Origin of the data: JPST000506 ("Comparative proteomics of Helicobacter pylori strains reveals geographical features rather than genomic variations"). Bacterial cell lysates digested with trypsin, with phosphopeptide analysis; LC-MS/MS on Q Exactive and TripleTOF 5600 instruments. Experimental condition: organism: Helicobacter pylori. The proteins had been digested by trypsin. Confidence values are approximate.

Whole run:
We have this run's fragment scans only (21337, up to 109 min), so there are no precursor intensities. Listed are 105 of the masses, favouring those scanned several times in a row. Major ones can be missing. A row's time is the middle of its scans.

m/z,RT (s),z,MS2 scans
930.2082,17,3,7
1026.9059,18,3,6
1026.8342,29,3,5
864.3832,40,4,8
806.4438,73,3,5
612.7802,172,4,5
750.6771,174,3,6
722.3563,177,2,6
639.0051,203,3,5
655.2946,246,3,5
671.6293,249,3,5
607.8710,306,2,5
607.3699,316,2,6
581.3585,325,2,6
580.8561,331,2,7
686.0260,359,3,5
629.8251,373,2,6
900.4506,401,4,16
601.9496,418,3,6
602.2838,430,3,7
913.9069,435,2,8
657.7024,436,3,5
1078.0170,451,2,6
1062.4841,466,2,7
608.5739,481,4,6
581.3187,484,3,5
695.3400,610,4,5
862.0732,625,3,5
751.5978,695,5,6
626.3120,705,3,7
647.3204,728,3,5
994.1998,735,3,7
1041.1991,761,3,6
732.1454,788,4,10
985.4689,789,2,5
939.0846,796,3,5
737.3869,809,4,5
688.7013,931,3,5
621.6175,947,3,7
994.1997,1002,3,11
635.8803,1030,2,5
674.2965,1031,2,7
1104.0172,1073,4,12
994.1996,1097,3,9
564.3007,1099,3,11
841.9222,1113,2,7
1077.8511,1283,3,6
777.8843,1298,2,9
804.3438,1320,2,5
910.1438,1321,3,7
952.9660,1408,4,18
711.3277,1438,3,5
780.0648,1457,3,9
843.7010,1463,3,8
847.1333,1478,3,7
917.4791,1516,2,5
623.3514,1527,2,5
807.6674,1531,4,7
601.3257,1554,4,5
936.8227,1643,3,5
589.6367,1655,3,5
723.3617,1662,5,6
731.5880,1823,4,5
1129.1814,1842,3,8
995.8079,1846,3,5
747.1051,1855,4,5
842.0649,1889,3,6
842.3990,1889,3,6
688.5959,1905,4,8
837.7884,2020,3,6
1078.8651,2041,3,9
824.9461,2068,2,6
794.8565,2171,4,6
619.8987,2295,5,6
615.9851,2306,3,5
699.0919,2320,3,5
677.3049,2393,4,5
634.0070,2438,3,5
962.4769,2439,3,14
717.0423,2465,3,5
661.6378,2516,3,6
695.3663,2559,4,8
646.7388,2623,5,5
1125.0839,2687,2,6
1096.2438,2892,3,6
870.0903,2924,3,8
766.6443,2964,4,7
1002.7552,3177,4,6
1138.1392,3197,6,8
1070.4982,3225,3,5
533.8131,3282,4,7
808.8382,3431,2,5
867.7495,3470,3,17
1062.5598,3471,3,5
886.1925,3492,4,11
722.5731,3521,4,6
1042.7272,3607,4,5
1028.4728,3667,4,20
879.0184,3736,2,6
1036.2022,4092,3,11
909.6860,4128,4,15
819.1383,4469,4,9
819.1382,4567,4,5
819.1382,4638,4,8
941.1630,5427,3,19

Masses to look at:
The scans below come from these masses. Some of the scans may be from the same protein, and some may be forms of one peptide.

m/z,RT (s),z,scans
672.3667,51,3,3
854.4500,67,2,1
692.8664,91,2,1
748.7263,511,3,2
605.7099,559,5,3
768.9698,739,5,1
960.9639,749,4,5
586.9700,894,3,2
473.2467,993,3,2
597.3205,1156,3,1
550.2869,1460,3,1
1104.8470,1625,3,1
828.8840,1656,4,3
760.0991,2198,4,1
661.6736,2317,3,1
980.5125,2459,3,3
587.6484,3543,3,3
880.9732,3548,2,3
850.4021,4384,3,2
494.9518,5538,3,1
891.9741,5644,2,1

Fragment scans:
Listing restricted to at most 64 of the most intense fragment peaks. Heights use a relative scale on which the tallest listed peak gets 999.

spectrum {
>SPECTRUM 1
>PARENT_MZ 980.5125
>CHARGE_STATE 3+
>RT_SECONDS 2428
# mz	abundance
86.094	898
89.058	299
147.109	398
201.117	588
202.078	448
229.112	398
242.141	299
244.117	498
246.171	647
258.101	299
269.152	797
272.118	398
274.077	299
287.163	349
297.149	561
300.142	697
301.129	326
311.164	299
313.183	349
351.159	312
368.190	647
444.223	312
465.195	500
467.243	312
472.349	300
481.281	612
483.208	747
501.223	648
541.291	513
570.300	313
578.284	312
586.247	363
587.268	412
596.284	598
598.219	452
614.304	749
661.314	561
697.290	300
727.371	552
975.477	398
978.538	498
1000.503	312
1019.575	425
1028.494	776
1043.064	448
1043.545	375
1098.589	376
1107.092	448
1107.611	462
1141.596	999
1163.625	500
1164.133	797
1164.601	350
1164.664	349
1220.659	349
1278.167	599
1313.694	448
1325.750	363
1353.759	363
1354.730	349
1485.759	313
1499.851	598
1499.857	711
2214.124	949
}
Ion assignments: {"472.349": "y4", "1019.575": "y9", "1499.857": "y13", "978.538": "y17++", "1043.064": "y18++ +E", "1107.092": "y19++ +Q", "1163.625": "y20++ +I", "202.078": "b3 +GGS", "501.223": "b6 +IAD", "614.304": "b7 +I", "1098.589": "y19-NH3++", "368.190": "b5-H2O", "1000.503": "b19-H2O++", "661.314": "internal-PYASEL", "86.094": "imm(L/I)", "1164.133": "y20++ M+1"}
Matches: {"GGSIADIIQEGWNVPNRIPYASELLVK": "good, 90%"}
Protein: Bifunctional DNA-directed RNA polymerase subunit beta-beta' (rpoBC, O25806)

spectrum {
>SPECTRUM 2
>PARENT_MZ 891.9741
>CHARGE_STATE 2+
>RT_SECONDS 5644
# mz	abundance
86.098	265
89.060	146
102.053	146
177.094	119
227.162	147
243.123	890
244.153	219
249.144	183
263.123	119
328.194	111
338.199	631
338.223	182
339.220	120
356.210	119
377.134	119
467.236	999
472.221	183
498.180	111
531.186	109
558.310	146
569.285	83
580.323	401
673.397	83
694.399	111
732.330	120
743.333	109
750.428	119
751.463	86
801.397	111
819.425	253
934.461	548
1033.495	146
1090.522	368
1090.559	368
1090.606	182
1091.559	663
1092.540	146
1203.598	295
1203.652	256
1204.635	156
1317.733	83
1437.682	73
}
Ion assignments: {"558.310": "y5", "819.425": "y7 +FN", "934.461": "y8 +D", "1090.559": "y10 +GV", "1203.652": "y11 +I", "338.199": "b3 +(pyro)-QIL", "580.323": "b5 +EL", "750.428": "b7 +IG", "86.098": "imm(L/I)", "102.053": "imm(E)"}
Matches: {"(pyro)-QILELIGVDFNLNSPK": "good, 90%"}
Protein: DNA polymerase I (polA, P56105)

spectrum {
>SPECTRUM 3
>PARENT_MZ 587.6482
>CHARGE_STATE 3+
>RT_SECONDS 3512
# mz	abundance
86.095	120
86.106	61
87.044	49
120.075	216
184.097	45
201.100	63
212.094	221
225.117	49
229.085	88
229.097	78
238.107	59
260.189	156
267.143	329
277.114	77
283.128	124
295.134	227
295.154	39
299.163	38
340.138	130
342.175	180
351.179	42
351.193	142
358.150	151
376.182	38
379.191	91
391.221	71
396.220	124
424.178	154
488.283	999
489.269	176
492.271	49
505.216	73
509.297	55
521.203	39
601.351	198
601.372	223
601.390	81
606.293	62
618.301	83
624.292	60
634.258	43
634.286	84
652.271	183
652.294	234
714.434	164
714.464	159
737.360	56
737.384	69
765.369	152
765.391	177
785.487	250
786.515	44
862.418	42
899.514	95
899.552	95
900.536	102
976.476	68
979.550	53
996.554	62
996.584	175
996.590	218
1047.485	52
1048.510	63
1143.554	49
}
Ion assignments: {"488.283": "y4", "601.372": "y5 +I", "714.464": "y6 +L", "785.487": "y7 +A", "899.552": "y8 +N", "996.590": "y9 +P", "652.294": "b5", "765.391": "b6 +I", "862.418": "b7 +P", "976.476": "b8 +N", "979.550": "y9-NH3", "634.286": "b5-H2O", "1143.554": "b10-NH3", "737.384": "a6", "86.095": "imm(L/I)"}
Matches: {"FFELDIPNALIPMIK": "firm, 99%"}
Protein: Acid--amine ligase YgiC (ygiC, A0AAD1G4H9)

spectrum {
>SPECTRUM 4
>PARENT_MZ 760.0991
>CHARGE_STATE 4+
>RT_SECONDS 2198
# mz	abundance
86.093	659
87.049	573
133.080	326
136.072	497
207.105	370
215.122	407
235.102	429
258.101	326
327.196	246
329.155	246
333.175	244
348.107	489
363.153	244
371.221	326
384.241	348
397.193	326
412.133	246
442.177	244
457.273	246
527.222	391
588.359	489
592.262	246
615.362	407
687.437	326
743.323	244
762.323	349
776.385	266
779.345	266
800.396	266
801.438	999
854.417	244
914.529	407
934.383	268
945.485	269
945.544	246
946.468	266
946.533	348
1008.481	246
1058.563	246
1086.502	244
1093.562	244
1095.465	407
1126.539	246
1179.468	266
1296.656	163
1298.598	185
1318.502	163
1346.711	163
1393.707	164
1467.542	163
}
Ion assignments: {"615.362": "y6", "800.396": "y15++", "762.323": "b6", "1086.502": "b9 +NPL"}
Matches: {"M(ox)KDENQNPLTNHTAGSVYC(cam)FVLGNGVR": "tentative, 60%"}
Protein: a variant or close relative of 2,3-bisphosphoglycerate-independent phosphoglycerate mutase (gpmI, P56196), if the peptide is right

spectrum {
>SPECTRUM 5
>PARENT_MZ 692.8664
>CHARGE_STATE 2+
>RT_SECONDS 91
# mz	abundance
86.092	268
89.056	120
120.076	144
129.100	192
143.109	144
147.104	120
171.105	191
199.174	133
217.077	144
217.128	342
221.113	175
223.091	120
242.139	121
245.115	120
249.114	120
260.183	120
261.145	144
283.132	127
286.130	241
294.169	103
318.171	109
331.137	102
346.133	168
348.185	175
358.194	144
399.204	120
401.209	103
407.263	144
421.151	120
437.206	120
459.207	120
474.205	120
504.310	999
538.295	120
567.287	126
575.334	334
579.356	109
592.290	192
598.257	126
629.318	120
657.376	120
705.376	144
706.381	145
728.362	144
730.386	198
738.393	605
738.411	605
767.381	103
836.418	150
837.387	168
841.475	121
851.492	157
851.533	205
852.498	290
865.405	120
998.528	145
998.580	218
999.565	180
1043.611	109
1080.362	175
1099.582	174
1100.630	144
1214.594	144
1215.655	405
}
Ion assignments: {"407.263": "y3 +FLK", "504.310": "y4 +P", "738.411": "y6 +YA", "851.492": "y7 +L", "998.580": "y8 +F", "129.100": "y1-H2O", "629.318": "b6-H2O"}
Matches: {"GLDTFLYAPFLK": "good, 90%"}
Protein: Phospho-N-acetylmuramoyl-pentapeptide-transferase (mraY, O25235)

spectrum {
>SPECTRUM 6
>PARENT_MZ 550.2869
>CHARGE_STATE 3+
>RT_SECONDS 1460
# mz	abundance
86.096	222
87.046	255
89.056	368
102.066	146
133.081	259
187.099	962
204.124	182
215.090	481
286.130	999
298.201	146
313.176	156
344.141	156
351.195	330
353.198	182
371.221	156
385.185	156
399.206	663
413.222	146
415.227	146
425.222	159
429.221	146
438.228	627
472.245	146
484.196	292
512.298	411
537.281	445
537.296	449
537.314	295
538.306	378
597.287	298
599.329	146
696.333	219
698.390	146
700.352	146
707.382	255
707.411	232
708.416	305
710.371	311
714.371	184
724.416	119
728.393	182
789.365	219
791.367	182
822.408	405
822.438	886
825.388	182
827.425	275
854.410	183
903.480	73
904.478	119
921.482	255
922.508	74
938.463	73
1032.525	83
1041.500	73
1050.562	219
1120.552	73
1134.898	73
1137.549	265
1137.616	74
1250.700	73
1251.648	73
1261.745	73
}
Ion assignments: {"351.195": "y3 +FGK", "438.228": "y4 +S", "537.296": "y5 +V", "707.411": "y7 +GI", "822.438": "y8 +D", "921.482": "y9 +V", "1050.562": "y10 +E", "512.298": "b5", "599.329": "b6 +S", "728.393": "b7 +E", "903.480": "y9-H2O", "904.478": "y9-NH3", "1032.525": "y10-H2O", "1120.552": "y11-NH3", "710.371": "b7-H2O", "344.141": "internal-EVD", "86.096": "imm(L/I)"}
Matches: {"DVAILSEVDGIVSFGK": "good, 90%"}
Protein: Bifunctional DNA-directed RNA polymerase subunit beta-beta' (rpoBC, O25806)

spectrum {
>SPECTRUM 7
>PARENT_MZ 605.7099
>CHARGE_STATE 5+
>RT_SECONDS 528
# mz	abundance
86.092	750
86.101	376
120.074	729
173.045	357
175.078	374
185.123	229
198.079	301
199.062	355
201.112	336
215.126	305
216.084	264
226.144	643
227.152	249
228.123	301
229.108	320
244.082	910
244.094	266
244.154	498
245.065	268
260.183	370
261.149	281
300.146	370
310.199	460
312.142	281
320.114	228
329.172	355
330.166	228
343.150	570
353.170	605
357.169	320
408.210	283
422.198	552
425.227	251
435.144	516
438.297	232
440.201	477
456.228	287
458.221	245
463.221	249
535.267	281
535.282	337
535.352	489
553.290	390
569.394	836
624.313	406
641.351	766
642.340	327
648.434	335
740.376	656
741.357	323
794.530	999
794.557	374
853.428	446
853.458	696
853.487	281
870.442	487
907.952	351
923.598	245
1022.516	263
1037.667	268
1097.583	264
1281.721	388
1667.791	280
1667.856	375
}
Ion assignments: {"569.394": "y5", "794.557": "y7 +PK", "1281.721": "y12", "641.351": "y12++", "1667.856": "y16", "907.952": "y17++ +F", "458.221": "b4", "642.340": "b6 +LA", "870.442": "b8 +LD", "1097.583": "b10 +IN", "553.290": "b5-H2O", "853.428": "b8-NH3", "535.352": "internal-PKPIV"}
Matches: {"ELQSLALDINIFGDDVDEDGAPKPIVIK": "good, 90%"}
Protein: Bifunctional DNA-directed RNA polymerase subunit beta-beta' (rpoBC, O25806)

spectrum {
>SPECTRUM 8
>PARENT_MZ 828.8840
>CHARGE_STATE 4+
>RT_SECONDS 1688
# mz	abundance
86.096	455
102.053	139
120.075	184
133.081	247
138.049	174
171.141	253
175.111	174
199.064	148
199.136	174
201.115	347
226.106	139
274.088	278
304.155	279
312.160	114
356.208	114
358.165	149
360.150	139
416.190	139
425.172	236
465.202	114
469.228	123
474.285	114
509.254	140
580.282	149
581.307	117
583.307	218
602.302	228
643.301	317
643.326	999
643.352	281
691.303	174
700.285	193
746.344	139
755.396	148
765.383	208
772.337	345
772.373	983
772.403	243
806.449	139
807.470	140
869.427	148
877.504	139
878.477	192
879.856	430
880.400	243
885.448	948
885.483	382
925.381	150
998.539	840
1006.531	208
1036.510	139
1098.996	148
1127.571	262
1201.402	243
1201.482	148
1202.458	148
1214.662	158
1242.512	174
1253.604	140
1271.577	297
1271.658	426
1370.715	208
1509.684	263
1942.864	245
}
Ion assignments: {"643.352": "y5", "772.373": "y6 +E", "885.483": "y7 +I", "998.539": "y8 +L", "1271.658": "y11 +GSE", "1370.715": "y12 +V", "1942.864": "b18", "469.228": "internal-EPLE", "86.096": "imm(L/I)"}
Matches: {"VVSDDC(cam)STHEGIEITDIAVGSELIEPLEER": "tentative, 60%"}
Protein: a variant or close relative of Bifunctional DNA-directed RNA polymerase subunit beta-beta' (rpoBC, O25806), if the peptide is right

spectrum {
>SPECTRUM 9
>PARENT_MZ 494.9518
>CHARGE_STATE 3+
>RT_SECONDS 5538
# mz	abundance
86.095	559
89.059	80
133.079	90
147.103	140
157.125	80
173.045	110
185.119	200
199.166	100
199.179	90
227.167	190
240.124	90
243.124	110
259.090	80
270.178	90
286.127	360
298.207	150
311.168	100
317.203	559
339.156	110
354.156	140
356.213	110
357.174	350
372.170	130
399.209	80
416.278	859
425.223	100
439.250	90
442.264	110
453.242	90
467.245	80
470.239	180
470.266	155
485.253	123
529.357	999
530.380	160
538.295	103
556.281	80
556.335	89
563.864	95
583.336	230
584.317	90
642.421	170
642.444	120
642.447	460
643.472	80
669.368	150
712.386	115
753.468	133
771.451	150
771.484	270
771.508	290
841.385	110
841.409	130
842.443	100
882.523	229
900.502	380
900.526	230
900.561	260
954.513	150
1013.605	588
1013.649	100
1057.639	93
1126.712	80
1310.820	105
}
Ion assignments: no assignments
Matches: no peptide assigned

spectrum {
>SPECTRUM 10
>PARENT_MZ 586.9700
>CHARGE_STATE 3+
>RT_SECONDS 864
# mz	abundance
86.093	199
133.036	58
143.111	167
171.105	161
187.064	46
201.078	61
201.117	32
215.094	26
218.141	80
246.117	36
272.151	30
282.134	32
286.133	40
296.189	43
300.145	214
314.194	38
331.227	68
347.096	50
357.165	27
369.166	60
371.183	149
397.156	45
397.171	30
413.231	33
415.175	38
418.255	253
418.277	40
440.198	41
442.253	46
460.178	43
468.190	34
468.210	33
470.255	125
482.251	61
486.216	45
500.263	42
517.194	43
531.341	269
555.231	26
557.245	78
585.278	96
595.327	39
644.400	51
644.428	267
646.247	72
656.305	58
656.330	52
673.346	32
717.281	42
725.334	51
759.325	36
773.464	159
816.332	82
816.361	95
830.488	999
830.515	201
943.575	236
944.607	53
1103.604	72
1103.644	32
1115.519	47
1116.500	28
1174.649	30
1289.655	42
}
Ion assignments: {"331.227": "y3 +LAK", "418.255": "y4 +S", "531.341": "y5 +L", "644.428": "y6 +I", "773.464": "y7 +E", "830.488": "y8 +G", "943.575": "y9 +L", "1103.604": "y10 +C(cam)", "1174.649": "y11 +A", "1289.655": "y12 +D", "371.183": "b4", "470.255": "b5 +V", "585.278": "b6 +D", "656.330": "b7 +A", "816.361": "b8 +C(cam)", "1115.519": "b11 +LGE", "347.096": "internal-DAC(cam)", "460.178": "internal-DAC(cam)L", "86.093": "imm(L/I)"}
Matches: {"AVEAVDAC(cam)LGEILSLAK": "firm, 99%"}
Protein: 2,3-bisphosphoglycerate-independent phosphoglycerate mutase (gpmI, P56196)

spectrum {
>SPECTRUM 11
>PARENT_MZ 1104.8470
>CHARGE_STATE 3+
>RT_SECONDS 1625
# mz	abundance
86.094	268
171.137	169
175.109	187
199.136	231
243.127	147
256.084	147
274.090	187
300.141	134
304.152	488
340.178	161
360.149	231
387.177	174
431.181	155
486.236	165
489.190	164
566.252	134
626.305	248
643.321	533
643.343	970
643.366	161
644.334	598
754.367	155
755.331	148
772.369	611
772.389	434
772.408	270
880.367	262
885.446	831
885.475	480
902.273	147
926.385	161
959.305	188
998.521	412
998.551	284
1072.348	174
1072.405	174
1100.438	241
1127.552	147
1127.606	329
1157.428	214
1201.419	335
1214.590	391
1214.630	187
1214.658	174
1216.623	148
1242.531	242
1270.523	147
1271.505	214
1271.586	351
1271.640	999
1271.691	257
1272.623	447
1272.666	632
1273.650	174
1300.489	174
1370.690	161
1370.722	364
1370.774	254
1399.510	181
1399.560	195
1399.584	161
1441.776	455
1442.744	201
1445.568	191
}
Ion assignments: {"643.343": "y5", "772.389": "y6 +E", "885.475": "y7 +I", "998.551": "y8 +L", "1127.606": "y9 +E", "1214.630": "y10 +S", "1271.640": "y11 +G", "1370.722": "y12 +V", "1441.776": "y13 +A", "626.305": "y5-NH3", "754.367": "y6-H2O", "998.521": "y18-NH3++", "1216.623": "y22-NH3++", "86.094": "imm(L/I)"}
Matches: {"VVSDDC(cam)STHEGIEITDIAVGSELIEPLEER": "good, 90%"}
Protein: a variant or close relative of Bifunctional DNA-directed RNA polymerase subunit beta-beta' (rpoBC, O25806)

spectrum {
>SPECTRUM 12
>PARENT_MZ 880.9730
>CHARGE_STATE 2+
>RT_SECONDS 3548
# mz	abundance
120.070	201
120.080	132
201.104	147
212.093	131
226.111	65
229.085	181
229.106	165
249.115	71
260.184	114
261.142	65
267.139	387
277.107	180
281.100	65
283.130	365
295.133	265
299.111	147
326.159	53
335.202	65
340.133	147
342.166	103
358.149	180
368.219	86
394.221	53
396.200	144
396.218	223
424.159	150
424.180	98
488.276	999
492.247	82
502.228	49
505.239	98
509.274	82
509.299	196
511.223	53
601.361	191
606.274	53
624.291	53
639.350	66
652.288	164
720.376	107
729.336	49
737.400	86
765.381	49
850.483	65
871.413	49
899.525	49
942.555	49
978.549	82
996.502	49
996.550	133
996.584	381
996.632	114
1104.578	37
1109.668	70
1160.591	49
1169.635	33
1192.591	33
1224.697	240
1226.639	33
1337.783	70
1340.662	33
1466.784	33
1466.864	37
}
Same neutral mass as scan 3, in a different charge state. Recurring here: that scan's b5, b6, y5 and y9.
Ion assignments: {"601.361": "y5", "899.525": "y8 +NAL", "996.584": "y9 +P", "1109.668": "y10 +I", "1224.697": "y11 +D", "1337.783": "y12 +L", "424.180": "b3 +FFE", "652.288": "b5 +LD", "765.381": "b6 +I", "1160.591": "b10", "120.080": "imm(F)"}
Matches: {"FFELDIPNALIPMIK": "good, 90%"}
Protein: Acid--amine ligase YgiC (ygiC, A0AAD1G4H9)

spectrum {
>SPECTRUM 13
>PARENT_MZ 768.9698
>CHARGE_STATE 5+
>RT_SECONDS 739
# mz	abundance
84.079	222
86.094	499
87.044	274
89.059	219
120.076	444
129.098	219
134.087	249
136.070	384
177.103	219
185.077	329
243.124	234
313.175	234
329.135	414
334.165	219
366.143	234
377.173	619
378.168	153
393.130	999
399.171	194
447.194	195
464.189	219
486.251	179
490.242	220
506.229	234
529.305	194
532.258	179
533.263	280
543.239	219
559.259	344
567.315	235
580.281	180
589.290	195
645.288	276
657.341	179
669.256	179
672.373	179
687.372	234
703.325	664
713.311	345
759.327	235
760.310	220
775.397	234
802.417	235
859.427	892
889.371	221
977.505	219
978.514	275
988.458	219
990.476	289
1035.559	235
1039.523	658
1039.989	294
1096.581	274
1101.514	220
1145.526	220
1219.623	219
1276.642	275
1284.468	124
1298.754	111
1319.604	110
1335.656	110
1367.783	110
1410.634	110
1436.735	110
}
Ion assignments: {"532.258": "y4", "589.290": "y5 +G", "703.325": "y6 +N", "802.417": "y7 +V", "859.427": "y8 +G", "988.458": "y9 +E", "1039.523": "y19++", "759.327": "b7", "84.079": "imm(K-NH3)", "86.094": "imm(L/I)"}
Matches: {"EDENTGITSLVVNDYIPSGYKPSLFLEGVNGEEVR": "tentative, 60%"}
Protein: a variant or close relative of Bifunctional DNA-directed RNA polymerase subunit beta-beta' (rpoBC, O25806), if the peptide is right

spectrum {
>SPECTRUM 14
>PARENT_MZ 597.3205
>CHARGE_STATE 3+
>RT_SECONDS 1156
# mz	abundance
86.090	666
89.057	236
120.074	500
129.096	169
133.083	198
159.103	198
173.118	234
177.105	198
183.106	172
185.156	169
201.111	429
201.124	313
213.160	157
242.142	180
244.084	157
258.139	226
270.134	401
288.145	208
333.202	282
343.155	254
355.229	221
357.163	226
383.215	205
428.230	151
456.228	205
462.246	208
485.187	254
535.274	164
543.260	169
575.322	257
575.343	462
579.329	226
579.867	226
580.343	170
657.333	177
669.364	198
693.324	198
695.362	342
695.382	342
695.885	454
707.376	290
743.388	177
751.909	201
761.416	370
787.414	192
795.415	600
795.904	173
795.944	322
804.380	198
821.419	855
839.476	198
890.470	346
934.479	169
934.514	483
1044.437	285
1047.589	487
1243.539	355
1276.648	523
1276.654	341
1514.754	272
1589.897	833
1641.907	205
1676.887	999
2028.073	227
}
Ion assignments: {"579.329": "y4", "707.376": "y5 +Q", "821.419": "y6 +N", "934.514": "y7 +I", "1047.589": "y8 +L", "1276.654": "y10 +ND", "695.382": "y11++ +L", "751.909": "y12++ +L", "1676.887": "y14 +SS", "201.124": "b2 +LS", "743.388": "b7", "258.139": "y2-H2O", "804.380": "y6-NH3", "695.885": "y11++ M+1"}
Matches: {"LSSLLNDLINQFREK": "firm, 99%"}
Protein: Type I restriction enzyme endonuclease subunit (F7218_02800, A0A7K1NZC9)

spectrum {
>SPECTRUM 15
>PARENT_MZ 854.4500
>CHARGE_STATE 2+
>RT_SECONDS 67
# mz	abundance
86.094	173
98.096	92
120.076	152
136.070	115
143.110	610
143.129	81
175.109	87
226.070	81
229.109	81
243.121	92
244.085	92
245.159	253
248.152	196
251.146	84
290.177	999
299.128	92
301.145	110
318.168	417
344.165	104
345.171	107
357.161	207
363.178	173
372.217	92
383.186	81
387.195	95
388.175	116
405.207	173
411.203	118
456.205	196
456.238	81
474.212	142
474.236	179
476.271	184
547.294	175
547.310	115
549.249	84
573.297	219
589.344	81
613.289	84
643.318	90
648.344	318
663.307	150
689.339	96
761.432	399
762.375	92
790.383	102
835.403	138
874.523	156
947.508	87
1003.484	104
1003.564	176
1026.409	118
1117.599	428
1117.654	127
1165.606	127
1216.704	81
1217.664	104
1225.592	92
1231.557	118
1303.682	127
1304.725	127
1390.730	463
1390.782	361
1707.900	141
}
Ion assignments: {"363.178": "y3 +DTK", "476.271": "y4 +I", "547.310": "y5 +A", "648.344": "y6 +T", "761.432": "y7 +I", "874.523": "y8 +I", "1003.564": "y9 +E", "1117.599": "y10 +N", "1303.682": "y12 +SV", "1390.730": "y13 +S", "405.207": "b3 +(cam)-LFS", "345.171": "y3-H2O", "372.217": "y7-H2O++", "387.195": "b3-H2O", "474.236": "b4-H2O", "573.297": "b5-H2O", "1707.900": "p", "86.094": "imm(L/I)"}
Matches: {"(cam)-LFSSVNEIITAIDTK": "fair, 70%"}
Protein: Bifunctional DNA-directed RNA polymerase subunit beta-beta' (rpoBC, O25806), if the peptide is right

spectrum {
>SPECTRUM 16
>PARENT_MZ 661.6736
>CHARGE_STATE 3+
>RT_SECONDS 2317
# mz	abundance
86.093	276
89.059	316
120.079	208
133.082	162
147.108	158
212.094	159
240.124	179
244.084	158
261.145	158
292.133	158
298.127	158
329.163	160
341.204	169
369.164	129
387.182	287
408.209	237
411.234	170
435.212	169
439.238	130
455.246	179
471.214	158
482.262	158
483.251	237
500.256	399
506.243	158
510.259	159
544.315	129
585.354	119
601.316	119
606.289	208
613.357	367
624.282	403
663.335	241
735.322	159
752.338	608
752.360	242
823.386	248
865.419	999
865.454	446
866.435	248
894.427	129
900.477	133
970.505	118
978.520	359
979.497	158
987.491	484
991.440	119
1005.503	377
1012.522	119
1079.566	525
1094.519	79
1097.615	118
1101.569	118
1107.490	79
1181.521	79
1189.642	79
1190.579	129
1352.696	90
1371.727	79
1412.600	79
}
Ion assignments: {"752.360": "y7", "865.454": "y8 +L", "978.520": "y9 +L", "1079.566": "y10 +T", "387.182": "b4", "613.357": "b6 +LL", "606.289": "y6-H2O", "735.322": "y7-NH3", "1189.642": "y11-H2O", "1352.696": "y12-H2O", "482.262": "b5-H2O", "1101.569": "b10-NH3", "120.079": "imm(F)"}
Matches: {"LSDALLYQTLLQDTFGGK": "good, 90%"}
Protein: Outer membrane protein (HG562_05400, A0AAE7P4M6)

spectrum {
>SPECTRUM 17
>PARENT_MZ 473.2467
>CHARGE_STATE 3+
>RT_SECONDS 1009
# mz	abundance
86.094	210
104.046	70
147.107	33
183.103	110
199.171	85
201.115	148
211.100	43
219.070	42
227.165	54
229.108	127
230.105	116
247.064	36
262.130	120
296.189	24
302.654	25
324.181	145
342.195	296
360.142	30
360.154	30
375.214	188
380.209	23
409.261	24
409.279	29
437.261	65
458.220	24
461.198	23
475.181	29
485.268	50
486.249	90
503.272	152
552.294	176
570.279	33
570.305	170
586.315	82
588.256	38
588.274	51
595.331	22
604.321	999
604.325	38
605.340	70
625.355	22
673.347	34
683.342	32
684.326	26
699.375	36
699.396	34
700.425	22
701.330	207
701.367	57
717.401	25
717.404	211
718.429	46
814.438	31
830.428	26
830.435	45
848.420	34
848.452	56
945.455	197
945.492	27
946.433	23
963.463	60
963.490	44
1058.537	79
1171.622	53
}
Ion assignments: {"503.272": "y4", "604.325": "y5 +T", "717.404": "y6 +L", "848.452": "y7 +M", "963.490": "y8 +D", "595.331": "y10++ +LL", "570.305": "b5", "701.367": "b6 +M", "814.438": "b7 +L", "485.268": "y4-H2O", "486.249": "y4-NH3", "586.315": "y5-H2O", "699.396": "y6-H2O", "830.435": "y7-H2O", "945.455": "y8-H2O", "1058.537": "y9-H2O", "1171.622": "y10-H2O", "552.294": "b5-H2O", "683.342": "b6-H2O", "458.220": "internal-TQLD", "86.094": "imm(L/I)"}
Matches: {"EVLLDMLTQLDK": "tentative, 50%", "EVILDMLTQLDK": "tentative, 50%"}
Mass alone cannot separate the I and L versions.
Protein: Bifunctional DNA-directed RNA polymerase subunit beta-beta' (rpoBC, O25806)

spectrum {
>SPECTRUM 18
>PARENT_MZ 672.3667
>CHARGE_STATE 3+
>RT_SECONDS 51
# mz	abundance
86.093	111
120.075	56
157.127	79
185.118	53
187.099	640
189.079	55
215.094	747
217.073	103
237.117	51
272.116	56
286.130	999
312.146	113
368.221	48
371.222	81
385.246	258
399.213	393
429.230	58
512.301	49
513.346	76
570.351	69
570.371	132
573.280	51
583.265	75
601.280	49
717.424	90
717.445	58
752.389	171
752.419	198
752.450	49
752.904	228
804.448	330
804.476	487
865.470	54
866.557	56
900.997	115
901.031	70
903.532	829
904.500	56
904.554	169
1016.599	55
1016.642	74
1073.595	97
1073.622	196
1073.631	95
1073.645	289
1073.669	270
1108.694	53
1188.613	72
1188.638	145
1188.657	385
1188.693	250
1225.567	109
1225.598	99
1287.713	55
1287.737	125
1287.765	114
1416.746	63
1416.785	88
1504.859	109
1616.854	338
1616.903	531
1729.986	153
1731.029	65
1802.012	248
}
Relative to scan 6, this peptide measures about 366.24 Da heavier. Recurring here: scan 6's b5. Shifted by that mass: scan 6's y3 to 717.445 (y6 here), y4 to 804.476 (y7 here), y5 to 903.532 (y8 here), y7 to 1073.645 (y10 here), y8 to 1188.657 (y11 here).
Ion assignments: {"513.346": "y4", "570.371": "y5 +G", "717.445": "y6 +F", "804.476": "y7 +S", "903.532": "y8 +V", "1016.642": "y9 +I", "1073.645": "y10 +G", "1188.657": "y11 +D", "1287.737": "y12 +V", "1416.785": "y13 +E", "752.419": "y14++ +S", "1616.903": "y15 +L", "1729.986": "y16 +I", "901.031": "y17++ +A", "512.301": "b5", "385.246": "internal-AILS"}
Matches: {"DVAILSEVDGIVSFGKPIR": "firm, 99%"}
Protein: Bifunctional DNA-directed RNA polymerase subunit beta-beta' (rpoBC, O25806)

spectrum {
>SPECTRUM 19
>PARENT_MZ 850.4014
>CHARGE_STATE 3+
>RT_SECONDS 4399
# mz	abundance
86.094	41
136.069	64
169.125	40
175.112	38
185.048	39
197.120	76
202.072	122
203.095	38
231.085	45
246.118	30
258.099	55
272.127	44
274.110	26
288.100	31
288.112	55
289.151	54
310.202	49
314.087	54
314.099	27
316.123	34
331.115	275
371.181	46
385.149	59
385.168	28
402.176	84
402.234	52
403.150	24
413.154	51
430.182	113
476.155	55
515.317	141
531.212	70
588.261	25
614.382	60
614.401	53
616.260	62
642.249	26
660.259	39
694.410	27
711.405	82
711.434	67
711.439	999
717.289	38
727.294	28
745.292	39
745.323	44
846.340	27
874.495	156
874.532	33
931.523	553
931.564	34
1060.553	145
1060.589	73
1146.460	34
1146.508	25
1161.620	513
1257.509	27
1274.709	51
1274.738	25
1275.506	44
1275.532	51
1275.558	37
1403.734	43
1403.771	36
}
Ion assignments: {"614.401": "y5", "711.439": "y6 +P", "931.523": "y8 +GY", "1060.589": "y9 +E", "1161.620": "y10 +T", "1274.709": "y11 +I", "1403.771": "y12 +E", "745.323": "b6", "1146.508": "b9 +C(cam)LQ", "1275.532": "b10 +E", "314.099": "b3-NH3", "727.294": "b6-H2O", "1257.509": "b10-H2O", "86.094": "imm(L/I)"}
Matches: {"SNEVWEC(cam)LQEITEGYPVLLNR": "good, 90%"}
Protein: Bifunctional DNA-directed RNA polymerase subunit beta-beta' (rpoBC, O25806)

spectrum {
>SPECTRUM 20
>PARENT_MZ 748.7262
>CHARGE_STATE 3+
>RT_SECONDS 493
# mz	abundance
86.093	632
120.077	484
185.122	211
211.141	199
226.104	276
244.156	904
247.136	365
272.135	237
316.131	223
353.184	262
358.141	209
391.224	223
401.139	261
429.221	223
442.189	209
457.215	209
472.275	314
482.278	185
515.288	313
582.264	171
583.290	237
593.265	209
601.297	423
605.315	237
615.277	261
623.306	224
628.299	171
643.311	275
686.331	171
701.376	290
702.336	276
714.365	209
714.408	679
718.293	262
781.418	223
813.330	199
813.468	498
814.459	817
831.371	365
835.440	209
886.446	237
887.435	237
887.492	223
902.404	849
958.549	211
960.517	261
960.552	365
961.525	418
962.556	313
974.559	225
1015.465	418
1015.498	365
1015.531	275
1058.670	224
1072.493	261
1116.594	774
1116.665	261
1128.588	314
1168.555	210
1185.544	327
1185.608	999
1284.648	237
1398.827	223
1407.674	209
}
Ion assignments: {"472.275": "y4", "714.408": "y6 +LE", "813.468": "y7 +V", "960.552": "y8 +F", "902.404": "b8", "1015.498": "b9 +L", "1128.588": "b10 +L", "1185.608": "b11 +G", "1284.648": "b12 +V", "1168.555": "b11-NH3", "86.093": "imm(L/I)"}
Matches: {"AISEKEDELLGVFVLEDLPK": "good, 90%"}
Protein: Copper-transporting ATPase (copA, O08462)

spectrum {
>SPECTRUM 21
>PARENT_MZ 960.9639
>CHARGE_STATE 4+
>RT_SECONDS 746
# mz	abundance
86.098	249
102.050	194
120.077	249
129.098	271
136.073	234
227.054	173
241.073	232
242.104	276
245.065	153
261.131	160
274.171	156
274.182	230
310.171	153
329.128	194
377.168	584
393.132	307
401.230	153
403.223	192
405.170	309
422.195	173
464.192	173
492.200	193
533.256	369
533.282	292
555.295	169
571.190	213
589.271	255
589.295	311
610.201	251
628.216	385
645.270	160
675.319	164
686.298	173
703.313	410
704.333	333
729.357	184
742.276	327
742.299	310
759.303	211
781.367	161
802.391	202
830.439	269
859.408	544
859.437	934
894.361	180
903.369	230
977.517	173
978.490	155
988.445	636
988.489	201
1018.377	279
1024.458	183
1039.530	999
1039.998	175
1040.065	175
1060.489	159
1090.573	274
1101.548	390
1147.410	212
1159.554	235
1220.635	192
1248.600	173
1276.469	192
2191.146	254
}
Ion assignments: {"274.182": "y2 +VR", "403.223": "y3 +E", "589.295": "y5 +GE", "802.391": "y7 +VN", "859.437": "y8 +G", "988.489": "y9 +E", "1101.548": "y10 +L", "1248.600": "y11 +F", "1039.530": "y19++", "2191.146": "y20 +I", "759.303": "b7", "1060.489": "b10 +TSL", "1159.554": "b11 +V", "686.298": "y6-NH3", "571.190": "b5-H2O", "628.216": "b6-H2O", "742.299": "b7-NH3", "86.098": "imm(L/I)"}
Matches: {"EDENTGITSLVVNDYIPSGYKPSLFLEGVNGEEVR": "good, 90%"}
Protein: a variant or close relative of Bifunctional DNA-directed RNA polymerase subunit beta-beta' (rpoBC, O25806)

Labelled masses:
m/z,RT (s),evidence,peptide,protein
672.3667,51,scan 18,DVAILSEVDGIVSFGKPIR,rpoBC
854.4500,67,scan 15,(cam)-LFSSVNEIITAIDTK (uncertain),"rpoBC, if the peptide is right"
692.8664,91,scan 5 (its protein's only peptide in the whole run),GLDTFLYAPFLK,mraY (rests on one peptide)
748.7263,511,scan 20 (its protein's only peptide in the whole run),AISEKEDELLGVFVLEDLPK,copA (rests on one peptide)
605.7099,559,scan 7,ELQSLALDINIFGDDVDEDGAPKPIVIK,rpoBC
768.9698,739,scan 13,EDENTGITSLVVNDYIPSGYKPSLFLEGVNGEEVR (uncertain),"a variant or close relative of rpoBC, if the peptide is right"
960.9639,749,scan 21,EDENTGITSLVVNDYIPSGYKPSLFLEGVNGEEVR,a variant or close relative of rpoBC
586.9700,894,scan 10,AVEAVDAC(cam)LGEILSLAK,gpmI
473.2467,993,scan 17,EVLLDMLTQLDK (I or L uncertain),rpoBC
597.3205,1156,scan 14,LSSLLNDLINQFREK,Type I restriction enzyme endonuclease subunit (A0A7K1NZC9)
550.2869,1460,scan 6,DVAILSEVDGIVSFGK,rpoBC
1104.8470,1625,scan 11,VVSDDC(cam)STHEGIEITDIAVGSELIEPLEER,a variant or close relative of rpoBC
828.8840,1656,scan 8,VVSDDC(cam)STHEGIEITDIAVGSELIEPLEER (uncertain),"a variant or close relative of rpoBC, if the peptide is right"
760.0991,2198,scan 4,M(ox)KDENQNPLTNHTAGSVYC(cam)FVLGNGVR (uncertain),"a variant or close relative of gpmI, if the peptide is right"
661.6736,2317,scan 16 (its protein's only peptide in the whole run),LSDALLYQTLLQDTFGGK,Outer membrane protein (A0AAE7P4M6) (rests on one peptide)
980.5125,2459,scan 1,GGSIADIIQEGWNVPNRIPYASELLVK,rpoBC
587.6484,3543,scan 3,FFELDIPNALIPMIK,ygiC
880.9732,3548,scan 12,FFELDIPNALIPMIK,ygiC
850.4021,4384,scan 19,SNEVWEC(cam)LQEITEGYPVLLNR,rpoBC
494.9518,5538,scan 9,unlabelled,-
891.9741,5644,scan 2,(pyro)-QILELIGVDFNLNSPK,polA

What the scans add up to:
- Scans 1, 6, 7, 11, 17, 18, 19 and 21: 8 peptides of Bifunctional DNA-directed RNA polymerase subunit beta-beta' (rpoBC, O25806) or of its close relatives. Scans 8, 13 and 15 may belong here too.